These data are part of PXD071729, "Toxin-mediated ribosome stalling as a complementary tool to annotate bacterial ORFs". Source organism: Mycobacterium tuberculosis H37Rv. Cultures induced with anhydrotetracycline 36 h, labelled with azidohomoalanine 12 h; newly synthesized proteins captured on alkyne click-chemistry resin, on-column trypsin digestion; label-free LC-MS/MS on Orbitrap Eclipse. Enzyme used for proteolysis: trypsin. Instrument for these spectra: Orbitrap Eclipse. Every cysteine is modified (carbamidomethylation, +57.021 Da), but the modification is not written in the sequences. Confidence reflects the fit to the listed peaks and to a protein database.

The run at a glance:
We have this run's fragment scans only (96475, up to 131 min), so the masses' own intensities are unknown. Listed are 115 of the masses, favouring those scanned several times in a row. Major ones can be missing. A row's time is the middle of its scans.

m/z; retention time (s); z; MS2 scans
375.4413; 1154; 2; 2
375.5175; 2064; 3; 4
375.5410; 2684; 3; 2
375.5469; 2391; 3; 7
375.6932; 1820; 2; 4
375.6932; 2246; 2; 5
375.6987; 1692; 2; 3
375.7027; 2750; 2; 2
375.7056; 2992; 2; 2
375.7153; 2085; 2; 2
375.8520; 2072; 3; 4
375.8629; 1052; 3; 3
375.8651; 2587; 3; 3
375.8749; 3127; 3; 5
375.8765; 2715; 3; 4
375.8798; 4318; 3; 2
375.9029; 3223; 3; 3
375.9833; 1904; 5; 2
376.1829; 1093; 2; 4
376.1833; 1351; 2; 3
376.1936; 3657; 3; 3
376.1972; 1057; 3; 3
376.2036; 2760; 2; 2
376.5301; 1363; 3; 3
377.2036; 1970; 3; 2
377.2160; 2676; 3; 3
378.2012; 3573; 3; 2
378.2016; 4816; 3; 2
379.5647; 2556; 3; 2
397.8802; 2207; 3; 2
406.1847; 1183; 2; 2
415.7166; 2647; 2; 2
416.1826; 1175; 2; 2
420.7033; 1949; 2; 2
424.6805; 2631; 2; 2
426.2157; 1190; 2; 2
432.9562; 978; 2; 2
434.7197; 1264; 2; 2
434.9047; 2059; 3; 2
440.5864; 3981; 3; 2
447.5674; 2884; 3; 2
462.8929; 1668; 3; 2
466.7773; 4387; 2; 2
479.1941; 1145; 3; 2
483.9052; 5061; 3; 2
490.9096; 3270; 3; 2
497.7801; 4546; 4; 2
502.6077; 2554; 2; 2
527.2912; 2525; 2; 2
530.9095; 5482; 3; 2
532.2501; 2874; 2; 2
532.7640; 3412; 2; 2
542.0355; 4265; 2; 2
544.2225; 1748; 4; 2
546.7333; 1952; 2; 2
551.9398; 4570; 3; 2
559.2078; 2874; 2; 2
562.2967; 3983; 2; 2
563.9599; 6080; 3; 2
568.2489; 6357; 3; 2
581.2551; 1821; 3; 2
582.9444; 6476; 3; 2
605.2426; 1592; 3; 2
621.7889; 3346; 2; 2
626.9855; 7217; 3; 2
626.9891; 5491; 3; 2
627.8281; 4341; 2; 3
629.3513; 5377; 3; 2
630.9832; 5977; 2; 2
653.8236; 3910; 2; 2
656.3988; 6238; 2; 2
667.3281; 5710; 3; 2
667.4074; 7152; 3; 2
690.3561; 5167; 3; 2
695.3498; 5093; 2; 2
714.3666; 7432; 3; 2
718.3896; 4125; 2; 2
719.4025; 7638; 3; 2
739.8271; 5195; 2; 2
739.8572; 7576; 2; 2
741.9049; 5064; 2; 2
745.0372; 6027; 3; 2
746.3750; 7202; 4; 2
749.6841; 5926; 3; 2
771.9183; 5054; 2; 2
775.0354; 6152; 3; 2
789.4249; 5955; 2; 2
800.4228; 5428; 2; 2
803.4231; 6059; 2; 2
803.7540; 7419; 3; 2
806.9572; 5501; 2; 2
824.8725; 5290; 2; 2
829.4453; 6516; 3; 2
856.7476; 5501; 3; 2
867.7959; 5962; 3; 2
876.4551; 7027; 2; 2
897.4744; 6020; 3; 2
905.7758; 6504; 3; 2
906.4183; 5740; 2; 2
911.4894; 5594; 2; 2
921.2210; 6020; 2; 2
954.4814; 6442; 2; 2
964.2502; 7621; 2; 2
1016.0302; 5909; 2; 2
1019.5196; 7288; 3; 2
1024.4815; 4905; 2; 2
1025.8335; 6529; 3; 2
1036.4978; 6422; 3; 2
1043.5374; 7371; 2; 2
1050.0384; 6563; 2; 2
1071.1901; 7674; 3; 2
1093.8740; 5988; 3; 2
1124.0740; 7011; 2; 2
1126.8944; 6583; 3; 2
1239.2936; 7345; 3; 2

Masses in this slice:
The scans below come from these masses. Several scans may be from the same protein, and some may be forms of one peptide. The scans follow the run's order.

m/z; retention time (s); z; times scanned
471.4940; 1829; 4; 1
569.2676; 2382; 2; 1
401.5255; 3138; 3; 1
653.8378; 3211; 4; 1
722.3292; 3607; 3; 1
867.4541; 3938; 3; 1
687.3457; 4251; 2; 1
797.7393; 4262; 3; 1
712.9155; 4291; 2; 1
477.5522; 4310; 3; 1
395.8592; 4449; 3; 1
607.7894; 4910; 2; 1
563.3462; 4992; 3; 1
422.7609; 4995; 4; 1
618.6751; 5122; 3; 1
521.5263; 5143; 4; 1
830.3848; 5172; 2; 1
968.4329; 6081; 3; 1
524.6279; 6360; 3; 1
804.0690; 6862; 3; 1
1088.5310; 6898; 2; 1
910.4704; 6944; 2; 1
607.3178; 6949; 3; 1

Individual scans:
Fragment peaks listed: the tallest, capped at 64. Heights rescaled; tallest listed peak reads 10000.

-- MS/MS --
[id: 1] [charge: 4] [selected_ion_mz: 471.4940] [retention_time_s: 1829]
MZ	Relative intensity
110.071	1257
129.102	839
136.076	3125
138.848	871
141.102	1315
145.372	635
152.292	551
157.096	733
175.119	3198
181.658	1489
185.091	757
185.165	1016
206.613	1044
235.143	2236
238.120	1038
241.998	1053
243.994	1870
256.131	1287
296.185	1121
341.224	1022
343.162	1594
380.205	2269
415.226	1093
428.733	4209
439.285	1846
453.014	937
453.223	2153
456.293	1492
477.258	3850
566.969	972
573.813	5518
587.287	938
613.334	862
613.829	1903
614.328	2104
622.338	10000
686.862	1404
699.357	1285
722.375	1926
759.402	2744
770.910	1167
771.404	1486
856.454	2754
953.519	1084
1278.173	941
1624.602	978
Interpretation: PSASPAEPPTRPAPQHSR (90%)
Labelled peaks:
y1: 175.119
y10^2: 573.813
y11^2: 622.338
y11^3: 415.226
y12^2: 686.862
y13^2: 722.375
y14^2: 770.910
y16^3: 566.969
b2: 185.091
b3: 256.131
b4: 343.162
y11-18^2: 613.334
y11-17^2: 613.829
b3-18: 238.120
a2: 157.096
immonium H: 110.071
y11-17^2 isotope: 614.328

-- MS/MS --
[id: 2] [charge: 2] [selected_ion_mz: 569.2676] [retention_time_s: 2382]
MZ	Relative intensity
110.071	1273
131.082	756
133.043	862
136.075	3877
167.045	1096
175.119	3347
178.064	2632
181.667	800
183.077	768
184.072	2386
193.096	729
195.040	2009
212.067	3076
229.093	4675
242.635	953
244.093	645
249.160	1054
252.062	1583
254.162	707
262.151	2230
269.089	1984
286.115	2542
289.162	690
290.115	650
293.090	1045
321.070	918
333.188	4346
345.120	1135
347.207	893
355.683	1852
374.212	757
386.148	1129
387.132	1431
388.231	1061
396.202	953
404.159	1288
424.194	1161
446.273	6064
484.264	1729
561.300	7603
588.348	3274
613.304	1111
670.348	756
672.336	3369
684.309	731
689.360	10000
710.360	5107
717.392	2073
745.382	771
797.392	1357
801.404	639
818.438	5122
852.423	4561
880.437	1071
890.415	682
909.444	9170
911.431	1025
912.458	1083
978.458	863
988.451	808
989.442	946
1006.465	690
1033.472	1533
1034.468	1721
Interpretation: NNGYQDLASR (99%)
Labelled peaks:
y1: 175.119
y2: 262.151
y3: 333.188
y4: 446.273
y5: 561.300
y6: 689.360
y7: 852.423
y8: 909.444
b2: 229.093
b3: 286.115
y6-17: 672.336
y9-17: 1006.465
b2-17: 212.067
b3-17: 269.089
QD internal: 244.093
immonium Y: 136.075
Probable second peptide in the scan: CCTESLVNR/2 at m/z 569.75, with y2 289.162, b2 321.070, y3 388.231, y5 588.348, y6 717.392, y7 818.438

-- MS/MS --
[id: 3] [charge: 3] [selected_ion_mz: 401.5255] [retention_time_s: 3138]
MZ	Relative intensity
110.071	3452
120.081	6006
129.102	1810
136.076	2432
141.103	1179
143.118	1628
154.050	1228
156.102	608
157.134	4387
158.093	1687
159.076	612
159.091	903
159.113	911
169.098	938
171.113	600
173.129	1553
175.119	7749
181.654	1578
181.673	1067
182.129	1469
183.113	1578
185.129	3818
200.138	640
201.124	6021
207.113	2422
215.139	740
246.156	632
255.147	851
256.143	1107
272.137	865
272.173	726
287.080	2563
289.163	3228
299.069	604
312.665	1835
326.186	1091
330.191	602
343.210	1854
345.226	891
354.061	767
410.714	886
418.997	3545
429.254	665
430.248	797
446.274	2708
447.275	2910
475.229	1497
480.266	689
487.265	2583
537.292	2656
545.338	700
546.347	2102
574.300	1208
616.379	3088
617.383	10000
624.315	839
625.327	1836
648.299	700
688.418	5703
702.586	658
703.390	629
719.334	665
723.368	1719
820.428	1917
Interpretation: FSM(ox)PWGHPAR picked at isotope +1 (99%)
Labelled peaks:
y1: 175.119
y2: 246.156
y3: 343.210
y4: 480.266
y5: 537.292
y6: 723.368
y7: 820.428
y7^2: 410.714
y1-17: 158.093
y3-17: 326.186
a2: 207.113
immonium H: 110.071
immonium F: 120.081
immonium W: 159.091

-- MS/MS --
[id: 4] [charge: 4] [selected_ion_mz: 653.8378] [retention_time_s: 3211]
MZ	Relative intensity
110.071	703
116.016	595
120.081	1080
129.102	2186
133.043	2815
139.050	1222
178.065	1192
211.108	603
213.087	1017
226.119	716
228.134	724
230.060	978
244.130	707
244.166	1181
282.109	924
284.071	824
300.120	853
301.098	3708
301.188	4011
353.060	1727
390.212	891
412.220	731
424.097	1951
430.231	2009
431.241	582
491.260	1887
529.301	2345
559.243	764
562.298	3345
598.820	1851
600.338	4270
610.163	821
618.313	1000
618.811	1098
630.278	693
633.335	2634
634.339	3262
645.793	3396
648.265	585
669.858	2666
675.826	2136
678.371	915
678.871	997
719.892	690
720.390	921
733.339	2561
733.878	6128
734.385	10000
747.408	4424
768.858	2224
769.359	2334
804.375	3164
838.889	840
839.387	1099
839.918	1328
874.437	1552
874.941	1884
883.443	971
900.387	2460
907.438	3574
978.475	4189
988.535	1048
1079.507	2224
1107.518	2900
Interpretation: RVHPDLAAQHAAAQPDSITAATTGGR (90%)
Labelled peaks:
y4: 390.212
y5: 491.260
y6: 562.298
y7: 633.335
y8: 734.385
b9: 988.535
b11^2: 598.820
b12^2: 634.339
b13^2: 669.858
b17^2: 883.443
b2-17^2: 120.081
b17-18^2: 874.437
TAA-18 internal: 226.119
TAA internal: 244.130
PDS-18 internal: 282.109
PDS internal: 300.120
immonium H: 110.071
b17-18^2 isotope: 874.941

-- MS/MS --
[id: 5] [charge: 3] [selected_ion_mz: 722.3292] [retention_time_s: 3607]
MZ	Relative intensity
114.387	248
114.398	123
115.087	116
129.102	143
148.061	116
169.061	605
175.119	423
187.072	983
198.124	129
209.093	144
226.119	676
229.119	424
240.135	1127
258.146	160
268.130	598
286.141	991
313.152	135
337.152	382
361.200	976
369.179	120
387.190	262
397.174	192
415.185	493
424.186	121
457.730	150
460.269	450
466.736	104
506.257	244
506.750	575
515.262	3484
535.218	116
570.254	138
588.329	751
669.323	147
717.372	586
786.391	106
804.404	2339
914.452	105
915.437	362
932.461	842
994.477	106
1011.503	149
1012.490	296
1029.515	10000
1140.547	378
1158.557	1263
Interpretation: M(ox)MGLIAECGGNVSSEHGVGSR picked at isotope +1 (25%); alternatively MM(ox)GLIAECGGNVSSEHGVGSR picked at isotope +1 (15%)
Labelled peaks for the leading candidate:
y1: 175.119
y9: 915.437

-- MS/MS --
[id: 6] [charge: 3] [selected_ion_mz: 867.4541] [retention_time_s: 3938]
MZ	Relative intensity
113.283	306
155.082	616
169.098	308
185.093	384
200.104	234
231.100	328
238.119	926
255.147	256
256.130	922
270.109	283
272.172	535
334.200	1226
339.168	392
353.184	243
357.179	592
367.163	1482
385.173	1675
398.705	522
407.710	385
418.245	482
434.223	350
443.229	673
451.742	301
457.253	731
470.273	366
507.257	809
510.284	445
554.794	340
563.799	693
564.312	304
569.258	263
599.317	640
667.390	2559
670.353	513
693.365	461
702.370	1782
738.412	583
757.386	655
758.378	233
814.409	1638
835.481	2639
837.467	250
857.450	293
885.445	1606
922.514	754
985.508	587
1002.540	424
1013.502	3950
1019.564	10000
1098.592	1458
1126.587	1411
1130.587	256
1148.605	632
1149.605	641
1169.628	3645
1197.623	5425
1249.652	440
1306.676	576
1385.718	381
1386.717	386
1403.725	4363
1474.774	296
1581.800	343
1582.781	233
Interpretation: LRAEEASGAQLAPGTEPSPAPLGQPR (99%)
Labelled peaks:
y2: 272.172
y4: 457.253
y6: 667.390
y6^2: 334.200
y8: 835.481
y8^2: 418.245
y9: 922.514
y10: 1019.564
y10^2: 510.284
y11: 1148.605
y12: 1249.652
y13: 1306.676
y14: 1403.725
y14^2: 702.370
y15: 1474.774
b4: 470.273
b5: 599.317
b6: 670.353
b7: 757.386
b8: 814.409
b8^2: 407.710
b9: 885.445
b9^2: 443.229
b10: 1013.502
b10^2: 507.257
b11: 1126.587
b11^2: 563.799
b12: 1197.623
b16: 1581.800
y2-17: 255.147
y10-17: 1002.540
y11-18: 1130.587
y14-18: 1385.718
y14-17: 1386.717
y14-18^2: 693.365
b8-18^2: 398.705
b9-18^2: 434.223
b11-18^2: 554.794
a9: 857.450
a10: 985.508
a11: 1098.592
a12: 1169.628
PG internal: 155.082
AP internal: 169.098
PS internal: 185.093
AQ internal: 200.104
TE internal: 231.100
PGT-18 internal: 238.119
PGT internal: 256.130
PSPA internal: 353.184
PGTE internal: 385.173
PAPLGQ internal: 564.312
PGTEPS internal: 569.258
y11 isotope: 1149.605

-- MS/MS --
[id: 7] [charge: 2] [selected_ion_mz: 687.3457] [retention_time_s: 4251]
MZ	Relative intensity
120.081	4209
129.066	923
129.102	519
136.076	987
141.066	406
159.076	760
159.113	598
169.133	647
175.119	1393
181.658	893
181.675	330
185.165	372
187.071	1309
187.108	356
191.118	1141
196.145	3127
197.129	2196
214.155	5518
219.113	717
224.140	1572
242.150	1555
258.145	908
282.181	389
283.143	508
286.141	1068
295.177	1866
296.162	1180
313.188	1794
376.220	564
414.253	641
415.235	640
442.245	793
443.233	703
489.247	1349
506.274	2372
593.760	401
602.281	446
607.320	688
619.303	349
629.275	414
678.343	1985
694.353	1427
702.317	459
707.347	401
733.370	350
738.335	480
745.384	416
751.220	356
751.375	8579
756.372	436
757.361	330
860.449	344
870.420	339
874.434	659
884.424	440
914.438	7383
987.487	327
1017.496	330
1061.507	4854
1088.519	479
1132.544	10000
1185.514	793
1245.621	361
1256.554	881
Interpretation: QIAFYGSTPAYR (99%)
Labelled peaks:
y1: 175.119
y4: 506.274
y5: 607.320
y6: 694.353
y7: 751.375
y8: 914.438
y9: 1061.507
y10: 1132.544
y11: 1245.621
b2: 242.150
b3: 313.188
y4-17: 489.247
y7-18: 733.370
b2-18: 224.140
b3-18: 295.177
b3-17: 296.162
b4-18: 442.245
b4-17: 443.233
a2: 214.155
p-18^2: 678.343
AF-28 internal: 191.118
AF internal: 219.113
immonium F: 120.081
immonium Y: 136.076
Probable second peptide in the scan: GEVLSVAFAGEDQHQDTGAK/3 at m/z 687.00, with b2 187.071, b3 286.141, y4 376.220, y6 619.303, y8 884.424, y11 1185.514, y12 1256.554

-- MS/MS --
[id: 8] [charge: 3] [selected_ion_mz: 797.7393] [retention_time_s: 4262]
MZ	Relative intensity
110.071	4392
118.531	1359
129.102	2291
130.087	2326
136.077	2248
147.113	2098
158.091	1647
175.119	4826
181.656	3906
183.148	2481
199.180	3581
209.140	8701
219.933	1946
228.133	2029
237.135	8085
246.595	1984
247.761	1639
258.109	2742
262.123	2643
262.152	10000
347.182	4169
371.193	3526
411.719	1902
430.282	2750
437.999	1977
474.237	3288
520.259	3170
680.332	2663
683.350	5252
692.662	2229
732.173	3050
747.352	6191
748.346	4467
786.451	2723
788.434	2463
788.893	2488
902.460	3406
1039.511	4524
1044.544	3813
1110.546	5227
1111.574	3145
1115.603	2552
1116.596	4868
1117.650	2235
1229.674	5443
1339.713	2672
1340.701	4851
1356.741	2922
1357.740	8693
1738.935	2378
Interpretation: unassigned

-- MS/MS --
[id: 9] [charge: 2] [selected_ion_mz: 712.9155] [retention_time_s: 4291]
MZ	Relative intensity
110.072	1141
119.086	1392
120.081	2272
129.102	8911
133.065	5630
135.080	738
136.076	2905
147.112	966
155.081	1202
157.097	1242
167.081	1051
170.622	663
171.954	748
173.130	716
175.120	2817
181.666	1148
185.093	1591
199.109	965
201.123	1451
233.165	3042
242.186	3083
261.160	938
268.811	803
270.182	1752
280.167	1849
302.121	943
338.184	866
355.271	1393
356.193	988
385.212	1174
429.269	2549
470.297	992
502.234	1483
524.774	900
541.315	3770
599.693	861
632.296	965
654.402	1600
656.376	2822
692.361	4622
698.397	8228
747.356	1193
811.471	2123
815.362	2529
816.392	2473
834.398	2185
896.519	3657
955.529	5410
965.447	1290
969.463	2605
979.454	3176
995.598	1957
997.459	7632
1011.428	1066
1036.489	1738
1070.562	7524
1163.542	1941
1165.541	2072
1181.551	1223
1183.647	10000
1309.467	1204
Interpretation: LKLDGSIPNQLAR (99%)
Labelled peaks:
y1: 175.120
y6: 698.397
y7: 811.471
y9: 955.529
y10: 1070.562
y11: 1183.647
y12^2: 656.376
b2: 242.186
b3: 355.271
b4: 470.297
NQL internal: 356.193

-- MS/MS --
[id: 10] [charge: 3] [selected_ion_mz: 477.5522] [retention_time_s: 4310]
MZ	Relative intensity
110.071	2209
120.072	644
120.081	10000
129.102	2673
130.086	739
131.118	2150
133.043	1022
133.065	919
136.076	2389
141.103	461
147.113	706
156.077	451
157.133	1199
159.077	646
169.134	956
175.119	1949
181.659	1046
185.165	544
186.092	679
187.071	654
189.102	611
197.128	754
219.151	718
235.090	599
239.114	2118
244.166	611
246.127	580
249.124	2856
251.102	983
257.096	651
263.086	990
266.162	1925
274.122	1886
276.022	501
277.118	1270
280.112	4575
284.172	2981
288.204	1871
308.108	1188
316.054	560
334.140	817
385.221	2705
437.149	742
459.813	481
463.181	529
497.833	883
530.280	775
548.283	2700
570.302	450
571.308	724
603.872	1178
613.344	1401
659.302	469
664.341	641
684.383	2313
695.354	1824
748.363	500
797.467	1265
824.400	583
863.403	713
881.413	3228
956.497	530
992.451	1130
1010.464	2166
Interpretation: LCFEGEFYTHK (99%)
Labelled peaks:
y1: 147.113
y2: 284.172
y3: 385.221
y4: 548.283
y5: 695.354
y6: 824.400
y7: 881.413
y8: 1010.464
b2: 274.122
y1-18: 129.102
y1-17: 130.086
y2-18: 266.162
y4-18: 530.280
y7-18: 863.403
y8-18: 992.451
a2: 246.127
EG-28 internal: 159.077
EG internal: 187.071
TH internal: 239.114
FE-28 internal: 249.124
FE internal: 277.118
CF-28 internal: 280.112
CF internal: 308.108
FEG internal: 334.140
CFE internal: 437.149
FEGE internal: 463.181
immonium H: 110.071
immonium F: 120.081
immonium C(cam): 133.043
immonium Y: 136.076

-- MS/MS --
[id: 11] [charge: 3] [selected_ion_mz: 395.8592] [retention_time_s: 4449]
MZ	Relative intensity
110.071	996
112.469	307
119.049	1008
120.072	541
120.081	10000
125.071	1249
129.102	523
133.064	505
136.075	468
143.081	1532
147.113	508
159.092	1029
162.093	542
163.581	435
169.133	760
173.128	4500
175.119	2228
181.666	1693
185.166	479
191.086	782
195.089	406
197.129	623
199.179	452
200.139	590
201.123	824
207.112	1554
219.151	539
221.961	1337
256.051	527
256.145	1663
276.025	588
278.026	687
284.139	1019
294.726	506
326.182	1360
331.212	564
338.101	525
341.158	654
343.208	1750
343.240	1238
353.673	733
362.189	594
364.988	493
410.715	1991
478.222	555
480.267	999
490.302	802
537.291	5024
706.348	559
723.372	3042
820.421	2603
Interpretation: FSMPWGHPAR (99%)
Labelled peaks:
y1: 175.119
y3: 343.208
y4: 480.267
y5: 537.291
y6: 723.372
y6^2: 362.189
y7: 820.421
y7^2: 410.715
y3-17: 326.182
y6-17: 706.348
y6-17^2: 353.673
a2: 207.112
GH internal: 195.089
PW-28 internal: 256.145
PW internal: 284.139
PWGH internal: 478.222
immonium H: 110.071
immonium F: 120.081
immonium W: 159.092

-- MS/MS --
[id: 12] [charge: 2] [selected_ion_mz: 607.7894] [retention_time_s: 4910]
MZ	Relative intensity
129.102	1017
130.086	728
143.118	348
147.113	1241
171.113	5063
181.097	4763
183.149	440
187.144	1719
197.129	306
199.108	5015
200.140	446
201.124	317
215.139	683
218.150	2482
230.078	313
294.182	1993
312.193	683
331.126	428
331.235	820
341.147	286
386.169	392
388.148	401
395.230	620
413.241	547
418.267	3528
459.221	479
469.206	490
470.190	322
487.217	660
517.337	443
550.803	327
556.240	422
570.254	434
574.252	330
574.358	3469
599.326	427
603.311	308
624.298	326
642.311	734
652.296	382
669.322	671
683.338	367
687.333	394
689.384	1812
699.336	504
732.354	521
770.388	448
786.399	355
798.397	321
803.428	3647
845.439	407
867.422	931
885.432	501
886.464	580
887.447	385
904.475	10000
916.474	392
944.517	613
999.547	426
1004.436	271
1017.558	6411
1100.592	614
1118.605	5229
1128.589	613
Interpretation: unassigned

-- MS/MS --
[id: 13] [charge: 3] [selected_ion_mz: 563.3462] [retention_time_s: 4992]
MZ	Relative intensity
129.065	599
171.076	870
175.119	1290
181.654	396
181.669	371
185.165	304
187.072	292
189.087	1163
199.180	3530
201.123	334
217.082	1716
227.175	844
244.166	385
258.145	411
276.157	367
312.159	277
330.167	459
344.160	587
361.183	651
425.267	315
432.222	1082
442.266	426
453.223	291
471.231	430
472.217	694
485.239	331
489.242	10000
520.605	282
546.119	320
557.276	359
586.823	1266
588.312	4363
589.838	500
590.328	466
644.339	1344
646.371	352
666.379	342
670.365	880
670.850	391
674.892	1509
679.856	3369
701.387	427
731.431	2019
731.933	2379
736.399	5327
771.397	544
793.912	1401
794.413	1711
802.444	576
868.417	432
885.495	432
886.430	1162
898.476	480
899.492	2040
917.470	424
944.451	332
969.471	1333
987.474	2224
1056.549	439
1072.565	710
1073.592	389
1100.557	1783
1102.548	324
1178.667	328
Interpretation: LILGLGTQIRPHIEK (90%)
Labelled peaks:
y2: 276.157
y10: 1178.667
y10^2: 589.838
y11^2: 646.371
y12^2: 674.892
y13^2: 731.431
b2: 227.175
y2-18: 258.145
y12-17^2: 666.379
a2: 199.180
y13^2 isotope: 731.933
Probable second peptide in the scan: TDLADRVDTLVGAGER/3 at m/z 563.29, with y1 175.119, b2 217.082, b3 330.167, y3 361.183, y4 432.222, y5 489.242, y6 588.312, b7 771.397, y8 802.444, b8 886.430, y9 917.470, b9 987.474, b10 1100.557

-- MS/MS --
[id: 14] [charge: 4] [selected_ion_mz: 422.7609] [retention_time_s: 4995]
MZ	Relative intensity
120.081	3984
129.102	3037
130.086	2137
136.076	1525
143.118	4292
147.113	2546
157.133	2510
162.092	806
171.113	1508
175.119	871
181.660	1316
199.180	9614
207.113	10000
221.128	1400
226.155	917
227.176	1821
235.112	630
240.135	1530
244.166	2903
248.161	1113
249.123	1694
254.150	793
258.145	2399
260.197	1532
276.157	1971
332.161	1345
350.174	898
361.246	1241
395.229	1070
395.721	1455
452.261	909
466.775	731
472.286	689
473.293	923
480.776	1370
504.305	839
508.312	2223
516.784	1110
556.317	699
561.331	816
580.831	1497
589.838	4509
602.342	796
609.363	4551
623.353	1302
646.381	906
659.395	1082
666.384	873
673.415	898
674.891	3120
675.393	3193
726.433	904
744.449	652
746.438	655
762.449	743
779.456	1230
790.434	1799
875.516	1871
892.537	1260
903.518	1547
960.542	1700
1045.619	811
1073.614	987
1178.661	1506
Same neutral mass as scan 13, at another charge and at about the same time. The peaks in common include scan 13's b2, y2, y10, y10^2, y11^2 and y12^2.
Interpretation: LILGLGTQIRPHIEK (99%)
Labelled peaks:
y1: 147.113
y2: 276.157
y5: 623.353
y6: 779.456
y7: 892.537
y9^2: 561.331
y10: 1178.661
y10^2: 589.838
y11^2: 646.381
y12^2: 674.891
b2: 227.176
y1-18: 129.102
y1-17: 130.086
y2-18: 258.145
y7-17: 875.516
y10-18^2: 580.831
y12-17^2: 666.384
a2: 199.180
IRPH internal: 504.305
y12^2 isotope: 675.393

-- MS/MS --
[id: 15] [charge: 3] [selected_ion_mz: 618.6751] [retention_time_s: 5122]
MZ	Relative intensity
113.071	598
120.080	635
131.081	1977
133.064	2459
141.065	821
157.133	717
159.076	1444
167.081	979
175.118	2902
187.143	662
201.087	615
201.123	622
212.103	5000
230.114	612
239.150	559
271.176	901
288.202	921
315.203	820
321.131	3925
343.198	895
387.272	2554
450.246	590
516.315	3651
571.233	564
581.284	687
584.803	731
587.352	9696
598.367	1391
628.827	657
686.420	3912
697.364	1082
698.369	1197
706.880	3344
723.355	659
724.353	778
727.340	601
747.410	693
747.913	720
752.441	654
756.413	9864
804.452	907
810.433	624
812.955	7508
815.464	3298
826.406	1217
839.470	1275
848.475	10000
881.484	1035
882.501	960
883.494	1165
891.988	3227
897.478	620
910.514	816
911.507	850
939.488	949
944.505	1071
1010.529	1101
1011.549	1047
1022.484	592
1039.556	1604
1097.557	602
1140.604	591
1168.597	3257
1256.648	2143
Interpretation: ASALVRPGSAEEVAEVLR (99%)
Labelled peaks:
y1: 175.118
y2: 288.202
y3: 387.272
y4: 516.315
y5: 587.352
y6: 686.420
y7: 815.464
y8: 944.505
y12: 1256.648
y12^2: 628.827
y13^2: 706.880
y14^2: 756.413
y15^2: 812.955
y16^2: 848.475
y17^2: 891.988
b2: 159.076
b3: 230.114
b4: 343.198
b6: 598.367
b8: 752.441
b9: 839.470
b10: 910.514
b11: 1039.556
b12: 1168.597
b12^2: 584.803
y2-17: 271.176
y13-17^2: 698.369
y14-18^2: 747.410
b2-18: 141.065
b3-18: 212.103
a2: 131.081
a4: 315.203
a12: 1140.604
AE internal: 201.087
PGSAEE internal: 571.233
y14-18^2 isotope: 747.913

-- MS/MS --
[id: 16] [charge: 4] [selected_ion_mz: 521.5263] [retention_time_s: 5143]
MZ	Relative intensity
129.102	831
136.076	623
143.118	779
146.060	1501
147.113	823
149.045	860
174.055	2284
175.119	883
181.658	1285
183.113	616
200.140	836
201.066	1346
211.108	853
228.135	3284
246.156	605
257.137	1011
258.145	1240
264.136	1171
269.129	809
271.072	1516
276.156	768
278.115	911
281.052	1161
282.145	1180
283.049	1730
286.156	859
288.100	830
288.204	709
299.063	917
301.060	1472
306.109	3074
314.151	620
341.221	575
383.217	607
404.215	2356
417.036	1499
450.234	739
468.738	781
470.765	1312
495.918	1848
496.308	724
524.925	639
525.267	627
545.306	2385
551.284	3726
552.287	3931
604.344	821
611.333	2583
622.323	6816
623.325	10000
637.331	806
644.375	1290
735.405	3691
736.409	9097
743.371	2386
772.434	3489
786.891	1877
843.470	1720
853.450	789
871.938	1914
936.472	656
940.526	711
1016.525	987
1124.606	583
Interpretation: INLGLSPDEKYELDLHAR (99%)
Labelled peaks:
y1: 175.119
y2: 246.156
y3: 383.217
y4: 496.308
y5: 611.333
y7: 853.450
y8: 1016.525
y10^2: 637.331
y12^2: 743.371
y12^3: 495.918
y13^2: 786.891
y13^3: 524.925
y15^2: 871.938
b2: 228.135
b3: 341.221
b2-17: 211.108
a2: 200.140
GLS internal: 258.145
immonium Y: 136.076
Probable second peptide in the scan: VQLPPSPAGAVQELR/3 at m/z 521.30, with y2 288.204, y4 545.306, y5 644.375, y7 772.434, y8 843.470, y9 940.526, y11 1124.606

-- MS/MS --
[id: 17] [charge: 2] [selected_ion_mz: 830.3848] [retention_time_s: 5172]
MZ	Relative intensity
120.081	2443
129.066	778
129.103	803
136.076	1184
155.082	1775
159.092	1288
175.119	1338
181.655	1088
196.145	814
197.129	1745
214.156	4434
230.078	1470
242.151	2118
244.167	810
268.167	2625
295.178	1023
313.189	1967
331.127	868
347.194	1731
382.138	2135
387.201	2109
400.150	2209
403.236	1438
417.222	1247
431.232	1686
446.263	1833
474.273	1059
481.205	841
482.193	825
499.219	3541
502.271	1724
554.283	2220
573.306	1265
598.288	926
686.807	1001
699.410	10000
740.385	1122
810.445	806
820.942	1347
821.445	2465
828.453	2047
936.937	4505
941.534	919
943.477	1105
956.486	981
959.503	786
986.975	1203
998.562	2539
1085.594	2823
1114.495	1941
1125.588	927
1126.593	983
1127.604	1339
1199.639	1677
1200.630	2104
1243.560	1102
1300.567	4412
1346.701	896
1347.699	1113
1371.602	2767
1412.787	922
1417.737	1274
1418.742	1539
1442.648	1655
Interpretation: MCGEPAVGVDAAAQQR (90%)
Labelled peaks:
y1: 175.119
y3: 431.232
y4: 502.271
y5: 573.306
Probable second peptide in the scan: QIAFNSGLEPGVVAEK/2 at m/z 829.94, with b2 242.151, b3 313.189, y3 347.194, y4 446.263, y9 941.534, y13 1346.701, y14 1417.737

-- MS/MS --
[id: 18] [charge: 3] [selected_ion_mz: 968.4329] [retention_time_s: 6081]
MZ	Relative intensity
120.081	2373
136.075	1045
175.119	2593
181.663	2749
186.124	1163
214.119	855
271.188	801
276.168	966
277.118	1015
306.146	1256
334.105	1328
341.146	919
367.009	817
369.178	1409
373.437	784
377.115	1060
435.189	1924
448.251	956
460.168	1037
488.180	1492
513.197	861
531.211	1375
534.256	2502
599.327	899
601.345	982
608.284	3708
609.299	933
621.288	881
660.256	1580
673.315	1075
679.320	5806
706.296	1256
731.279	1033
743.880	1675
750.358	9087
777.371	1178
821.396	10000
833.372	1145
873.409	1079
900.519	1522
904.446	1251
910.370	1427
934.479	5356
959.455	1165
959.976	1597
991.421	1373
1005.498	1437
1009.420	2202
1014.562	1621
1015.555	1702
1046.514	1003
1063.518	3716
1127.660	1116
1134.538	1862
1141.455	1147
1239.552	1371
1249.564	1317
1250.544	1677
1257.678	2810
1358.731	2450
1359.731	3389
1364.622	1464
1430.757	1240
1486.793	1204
Interpretation: SAFEVSCEVMVATGADDAELAAACTATR (99%)
Labelled peaks:
y1: 175.119
y2: 276.168
y4: 448.251
y5: 608.284
y6: 679.320
y7: 750.358
y8: 821.396
y9: 934.479
y10: 1063.518
y13: 1364.622
b3: 306.146
b4: 435.189
b5: 534.256
b6: 621.288
b8: 910.370
b9: 1009.420
b11: 1239.552
y18-18^2: 873.409
b9-18: 991.421
AAA internal: 214.119
FE internal: 277.118
SCE internal: 377.115
immonium F: 120.081

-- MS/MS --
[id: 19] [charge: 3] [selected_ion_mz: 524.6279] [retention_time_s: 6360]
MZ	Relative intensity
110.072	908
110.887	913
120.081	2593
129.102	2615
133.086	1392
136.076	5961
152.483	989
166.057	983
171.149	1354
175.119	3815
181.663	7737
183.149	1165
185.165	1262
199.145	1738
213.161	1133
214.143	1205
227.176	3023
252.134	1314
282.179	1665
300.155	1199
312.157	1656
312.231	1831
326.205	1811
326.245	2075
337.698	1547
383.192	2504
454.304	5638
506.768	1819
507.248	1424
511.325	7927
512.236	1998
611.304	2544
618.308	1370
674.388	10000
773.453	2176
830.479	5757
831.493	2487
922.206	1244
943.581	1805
Interpretation: ESLAEVLGVYGPPLK (90%)
Labelled peaks:
y4: 454.304
y5: 511.325
y6: 674.388
y6^2: 337.698
y7: 773.453
y8: 830.479
y1-18: 129.102
b3-18: 312.157
b4-18: 383.192
b5-18: 512.236
b6-18: 611.304
VL-28 internal: 185.165
VL internal: 213.161
GPP internal: 252.134
AEV internal: 300.155
immonium Y: 136.076

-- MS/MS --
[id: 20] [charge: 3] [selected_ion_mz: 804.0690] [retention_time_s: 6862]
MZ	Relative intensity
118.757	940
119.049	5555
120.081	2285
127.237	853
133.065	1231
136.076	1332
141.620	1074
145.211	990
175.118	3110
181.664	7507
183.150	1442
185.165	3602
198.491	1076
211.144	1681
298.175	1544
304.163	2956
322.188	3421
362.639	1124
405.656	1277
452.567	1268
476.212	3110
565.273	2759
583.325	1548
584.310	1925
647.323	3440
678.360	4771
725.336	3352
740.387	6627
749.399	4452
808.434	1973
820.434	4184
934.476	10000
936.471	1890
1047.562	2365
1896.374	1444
Interpretation: VLPIFM(ox)AASQECINAALQDFR (90%)
Labelled peaks:
y1: 175.118
y2: 322.188
y4: 565.273
y5: 678.360
y6: 749.399
y7: 820.434
y8: 934.476
y9: 1047.562
a2: 185.165
LP-28 internal: 183.150
LP internal: 211.144
PIFM(ox)AA internal: 647.323
immonium F: 120.081

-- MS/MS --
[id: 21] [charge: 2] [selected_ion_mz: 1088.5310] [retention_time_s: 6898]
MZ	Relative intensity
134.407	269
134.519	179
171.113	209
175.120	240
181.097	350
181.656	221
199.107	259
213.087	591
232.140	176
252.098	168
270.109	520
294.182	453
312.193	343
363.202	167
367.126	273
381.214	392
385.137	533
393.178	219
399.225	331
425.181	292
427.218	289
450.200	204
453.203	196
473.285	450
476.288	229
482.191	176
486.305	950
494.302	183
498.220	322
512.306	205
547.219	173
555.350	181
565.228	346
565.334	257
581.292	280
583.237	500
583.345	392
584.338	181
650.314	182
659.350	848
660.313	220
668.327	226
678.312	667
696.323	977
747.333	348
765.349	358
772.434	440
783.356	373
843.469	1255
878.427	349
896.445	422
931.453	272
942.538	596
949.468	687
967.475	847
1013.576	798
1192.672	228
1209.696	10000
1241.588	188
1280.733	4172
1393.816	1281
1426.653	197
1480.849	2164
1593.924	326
Interpretation: FYNLVLADCGAGFFDPLTR (70%); alternatively DPASIGMNEIAKAAGCSRATR (10%)
Labelled peaks for the leading candidate:
y1: 175.120
y4: 486.305
y12^2: 678.312
y13: 1426.653
b3: 425.181
y7-17: 878.427
Probable second peptide in the scan: DGPDPTLSLAPVAVALGEQLGR/2 at m/z 1088.58, with y2 232.140, b3 270.109, b4 385.137, y4 473.285, b5 482.191, b6 583.237, y6 659.350, b7 696.323, y7 772.434, b8 783.356, y8 843.469, b9 896.445, y9 942.538, b10 967.475, y10 1013.576, y12 1209.696, y13 1280.733, y14 1393.816, y15 1480.849

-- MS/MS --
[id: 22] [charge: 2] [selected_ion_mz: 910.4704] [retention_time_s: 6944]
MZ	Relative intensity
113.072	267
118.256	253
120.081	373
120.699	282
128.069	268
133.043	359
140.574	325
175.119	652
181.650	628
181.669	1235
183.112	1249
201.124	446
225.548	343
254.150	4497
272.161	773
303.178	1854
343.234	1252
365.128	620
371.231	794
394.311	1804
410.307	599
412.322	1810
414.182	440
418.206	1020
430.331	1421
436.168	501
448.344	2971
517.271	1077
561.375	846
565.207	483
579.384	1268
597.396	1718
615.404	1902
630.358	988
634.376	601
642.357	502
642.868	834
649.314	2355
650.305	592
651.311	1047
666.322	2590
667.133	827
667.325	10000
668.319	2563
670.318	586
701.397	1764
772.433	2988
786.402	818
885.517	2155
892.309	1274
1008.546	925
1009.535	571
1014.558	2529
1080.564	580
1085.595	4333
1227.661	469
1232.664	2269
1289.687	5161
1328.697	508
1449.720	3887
Interpretation: VTAVCGFAELAALVDAGR (99%)
Labelled peaks:
y1: 175.119
y3: 303.178
y4: 418.206
y5: 517.271
y6: 630.358
y7: 701.397
y8: 772.433
y9: 885.517
y10: 1014.558
y11: 1085.595
y12: 1232.664
y13: 1289.687
y14: 1449.720
b2: 201.124
b3: 272.161
b4: 371.231
b2-18: 183.112
b3-18: 254.150
a4: 343.234
CGF internal: 365.128
CGFA internal: 436.168
immonium F: 120.081
immonium C(cam): 133.043

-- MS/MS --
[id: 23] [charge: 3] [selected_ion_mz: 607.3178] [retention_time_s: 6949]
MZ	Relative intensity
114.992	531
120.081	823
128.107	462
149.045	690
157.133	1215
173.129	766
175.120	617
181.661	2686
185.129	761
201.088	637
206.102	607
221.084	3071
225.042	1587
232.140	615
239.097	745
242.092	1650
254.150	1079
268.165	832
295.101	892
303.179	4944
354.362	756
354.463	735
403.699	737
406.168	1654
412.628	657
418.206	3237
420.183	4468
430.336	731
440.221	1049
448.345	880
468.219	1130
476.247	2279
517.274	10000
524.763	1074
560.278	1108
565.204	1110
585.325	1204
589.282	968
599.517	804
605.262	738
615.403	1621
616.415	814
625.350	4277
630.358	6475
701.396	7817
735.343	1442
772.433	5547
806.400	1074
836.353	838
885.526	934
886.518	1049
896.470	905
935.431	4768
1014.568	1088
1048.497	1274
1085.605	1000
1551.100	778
The same neutral mass as scan 22, at another charge and at about the same time. Recurring here: scan 22's y4, y5, y6, y7, y8, y9, y10 and y11.
Interpretation: VTAVCGFAELAALVDAGR (99%)
Labelled peaks:
y1: 175.120
y2: 232.140
y3: 303.179
y4: 418.206
y5: 517.274
y6: 630.358
y7: 701.396
y8: 772.433
y9: 885.526
y10: 1014.568
y11: 1085.605
b7: 735.343
b8: 806.400
b9: 935.431
b3-18: 254.150
a2: 173.129
LA-28 internal: 157.133
LA internal: 185.129
AE internal: 201.088
immonium F: 120.081

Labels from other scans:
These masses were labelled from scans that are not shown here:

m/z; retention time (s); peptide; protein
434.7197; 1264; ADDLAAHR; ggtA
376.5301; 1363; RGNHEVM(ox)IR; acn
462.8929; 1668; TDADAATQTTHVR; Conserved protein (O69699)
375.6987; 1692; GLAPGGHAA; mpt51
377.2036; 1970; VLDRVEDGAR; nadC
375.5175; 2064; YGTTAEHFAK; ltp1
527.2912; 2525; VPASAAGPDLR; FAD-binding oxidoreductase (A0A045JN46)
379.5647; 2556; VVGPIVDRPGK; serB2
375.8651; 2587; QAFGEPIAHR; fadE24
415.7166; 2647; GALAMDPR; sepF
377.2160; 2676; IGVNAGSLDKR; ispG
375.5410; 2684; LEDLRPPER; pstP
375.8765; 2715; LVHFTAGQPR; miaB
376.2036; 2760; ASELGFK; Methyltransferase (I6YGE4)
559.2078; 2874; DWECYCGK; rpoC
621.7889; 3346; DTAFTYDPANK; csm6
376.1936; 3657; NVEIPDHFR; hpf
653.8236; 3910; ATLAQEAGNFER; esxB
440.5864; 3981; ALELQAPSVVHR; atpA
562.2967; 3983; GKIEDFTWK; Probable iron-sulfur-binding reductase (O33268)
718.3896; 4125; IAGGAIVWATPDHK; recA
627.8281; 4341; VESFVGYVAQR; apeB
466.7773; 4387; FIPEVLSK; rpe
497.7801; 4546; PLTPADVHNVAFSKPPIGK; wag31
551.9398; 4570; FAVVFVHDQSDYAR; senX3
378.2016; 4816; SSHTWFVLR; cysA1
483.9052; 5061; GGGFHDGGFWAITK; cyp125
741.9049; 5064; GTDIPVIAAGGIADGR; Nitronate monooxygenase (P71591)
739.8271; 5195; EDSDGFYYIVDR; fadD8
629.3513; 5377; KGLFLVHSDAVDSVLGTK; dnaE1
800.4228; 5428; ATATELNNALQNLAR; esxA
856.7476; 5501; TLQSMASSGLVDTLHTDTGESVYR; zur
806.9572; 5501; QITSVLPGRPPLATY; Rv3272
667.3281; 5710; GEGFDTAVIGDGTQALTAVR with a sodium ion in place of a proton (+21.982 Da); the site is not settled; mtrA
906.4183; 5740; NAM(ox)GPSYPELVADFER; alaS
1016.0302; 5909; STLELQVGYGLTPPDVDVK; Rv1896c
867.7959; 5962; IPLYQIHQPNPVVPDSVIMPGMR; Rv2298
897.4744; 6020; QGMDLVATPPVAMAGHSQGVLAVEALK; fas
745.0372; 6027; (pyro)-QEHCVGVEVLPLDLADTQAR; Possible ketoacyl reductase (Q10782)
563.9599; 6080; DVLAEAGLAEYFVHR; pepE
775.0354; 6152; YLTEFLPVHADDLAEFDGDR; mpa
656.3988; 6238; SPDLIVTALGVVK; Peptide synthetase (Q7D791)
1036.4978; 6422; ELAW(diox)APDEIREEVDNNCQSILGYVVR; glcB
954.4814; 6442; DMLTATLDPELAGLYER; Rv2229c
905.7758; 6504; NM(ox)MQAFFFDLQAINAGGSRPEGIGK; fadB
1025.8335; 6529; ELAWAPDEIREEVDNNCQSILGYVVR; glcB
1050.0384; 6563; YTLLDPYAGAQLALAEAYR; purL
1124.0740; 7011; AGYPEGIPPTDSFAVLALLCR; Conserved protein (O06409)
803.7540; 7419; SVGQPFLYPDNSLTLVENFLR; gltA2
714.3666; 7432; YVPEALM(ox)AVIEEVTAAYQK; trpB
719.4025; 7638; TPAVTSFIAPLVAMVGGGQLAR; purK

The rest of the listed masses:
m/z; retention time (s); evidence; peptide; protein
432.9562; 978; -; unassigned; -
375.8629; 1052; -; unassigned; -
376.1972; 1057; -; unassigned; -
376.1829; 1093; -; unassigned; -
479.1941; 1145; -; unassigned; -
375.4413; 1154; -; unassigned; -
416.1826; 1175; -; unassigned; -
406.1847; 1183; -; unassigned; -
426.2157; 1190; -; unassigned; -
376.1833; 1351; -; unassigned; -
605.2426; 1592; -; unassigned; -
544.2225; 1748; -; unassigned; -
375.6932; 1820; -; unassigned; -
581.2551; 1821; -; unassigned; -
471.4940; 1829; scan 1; PSASPAEPPTRPAPQHSR; espI
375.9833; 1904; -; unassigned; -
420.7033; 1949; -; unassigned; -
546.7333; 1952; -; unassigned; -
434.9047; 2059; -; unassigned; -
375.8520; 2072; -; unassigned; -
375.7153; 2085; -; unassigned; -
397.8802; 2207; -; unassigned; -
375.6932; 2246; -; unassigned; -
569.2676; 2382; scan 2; NNGYQDLASR; espI
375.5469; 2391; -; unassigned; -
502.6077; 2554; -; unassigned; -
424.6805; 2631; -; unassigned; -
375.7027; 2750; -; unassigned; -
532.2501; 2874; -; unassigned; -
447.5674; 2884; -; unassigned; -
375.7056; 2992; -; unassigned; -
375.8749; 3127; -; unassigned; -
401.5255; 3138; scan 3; FSM(ox)PWGHPAR picked at isotope +1; Rv1360
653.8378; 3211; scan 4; RVHPDLAAQHAAAQPDSITAATTGGR; espI
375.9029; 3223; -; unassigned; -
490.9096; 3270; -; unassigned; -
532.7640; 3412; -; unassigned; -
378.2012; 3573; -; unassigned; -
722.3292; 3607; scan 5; M(ox)MGLIAECGGNVSSEHGVGSR picked at isotope +1 (only a guess); Possible oxidoreductase (O07406), if the peptide is right
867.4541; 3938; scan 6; LRAEEASGAQLAPGTEPSPAPLGQPR; espI
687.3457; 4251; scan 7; QIAFYGSTPAYR; Rv1360
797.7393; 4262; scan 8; unassigned; -
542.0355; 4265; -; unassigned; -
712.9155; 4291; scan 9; LKLDGSIPNQLAR; Rv1360
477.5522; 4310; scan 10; LCFEGEFYTHK; Rv1360
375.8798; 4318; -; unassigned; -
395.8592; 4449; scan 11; FSMPWGHPAR; Rv1360
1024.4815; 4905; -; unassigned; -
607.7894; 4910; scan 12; unassigned; -
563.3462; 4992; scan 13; LILGLGTQIRPHIEK; Rv1360
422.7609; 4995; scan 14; LILGLGTQIRPHIEK; Rv1360
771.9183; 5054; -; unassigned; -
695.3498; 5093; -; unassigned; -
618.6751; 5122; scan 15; ASALVRPGSAEEVAEVLR; Possible oxidoreductase (O07406)
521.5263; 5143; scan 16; INLGLSPDEKYELDLHAR; espI
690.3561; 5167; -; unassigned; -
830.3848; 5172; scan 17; MCGEPAVGVDAAAQQR; Possible oxidoreductase (O07406)
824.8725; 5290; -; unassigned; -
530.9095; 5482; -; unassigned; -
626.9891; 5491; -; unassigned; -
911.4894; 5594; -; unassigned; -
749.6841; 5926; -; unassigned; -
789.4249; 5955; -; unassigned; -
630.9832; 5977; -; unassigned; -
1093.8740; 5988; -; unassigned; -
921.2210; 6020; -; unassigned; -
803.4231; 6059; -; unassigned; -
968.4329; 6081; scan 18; SAFEVSCEVMVATGADDAELAAACTATR; Rv1360
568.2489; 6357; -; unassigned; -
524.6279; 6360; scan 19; ESLAEVLGVYGPPLK; Possible oxidoreductase (O07406)
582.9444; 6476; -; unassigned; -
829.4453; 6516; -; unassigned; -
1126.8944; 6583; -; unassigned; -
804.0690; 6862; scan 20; VLPIFM(ox)AASQECINAALQDFR; Rv1360
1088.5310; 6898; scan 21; FYNLVLADCGAGFFDPLTR (uncertain); espI, if the peptide is right
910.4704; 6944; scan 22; VTAVCGFAELAALVDAGR; Possible oxidoreductase (O07406)
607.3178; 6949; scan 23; VTAVCGFAELAALVDAGR; Possible oxidoreductase (O07406)
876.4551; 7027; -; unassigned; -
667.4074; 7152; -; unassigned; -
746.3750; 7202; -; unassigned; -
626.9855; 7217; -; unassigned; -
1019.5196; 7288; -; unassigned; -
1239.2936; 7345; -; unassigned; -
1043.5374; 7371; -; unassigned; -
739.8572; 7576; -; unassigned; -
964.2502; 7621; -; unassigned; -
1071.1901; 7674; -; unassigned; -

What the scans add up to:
- Scans 1, 2, 4, 6 and 16: 5 peptides of ESX-1 secretion-associated protein EspI (espI, P9WJC5). These scans cover residues 207-224, 253-278, 309-334, 391-408 and 579-588 of its 666 residues. Scan 21 may belong here too.
- Scans 3, 7, 9, 10, 11, 13, 14, 18 and 20: 7 peptides of Uncharacterized protein Rv1360 (Rv1360, P9WM03). These scans cover residues 7-19, 90-104, 106-115, 137-147, 216-243, 245-256 and 319-339 of its 340 residues.
- Scans 15, 17, 19, 22 and 23: 4 peptides of Possible oxidoreductase (Rv0161, O07406). These scans cover residues 36-53, 216-233, 294-309 and 315-329 of its 449 residues. Scan 5 may belong here too.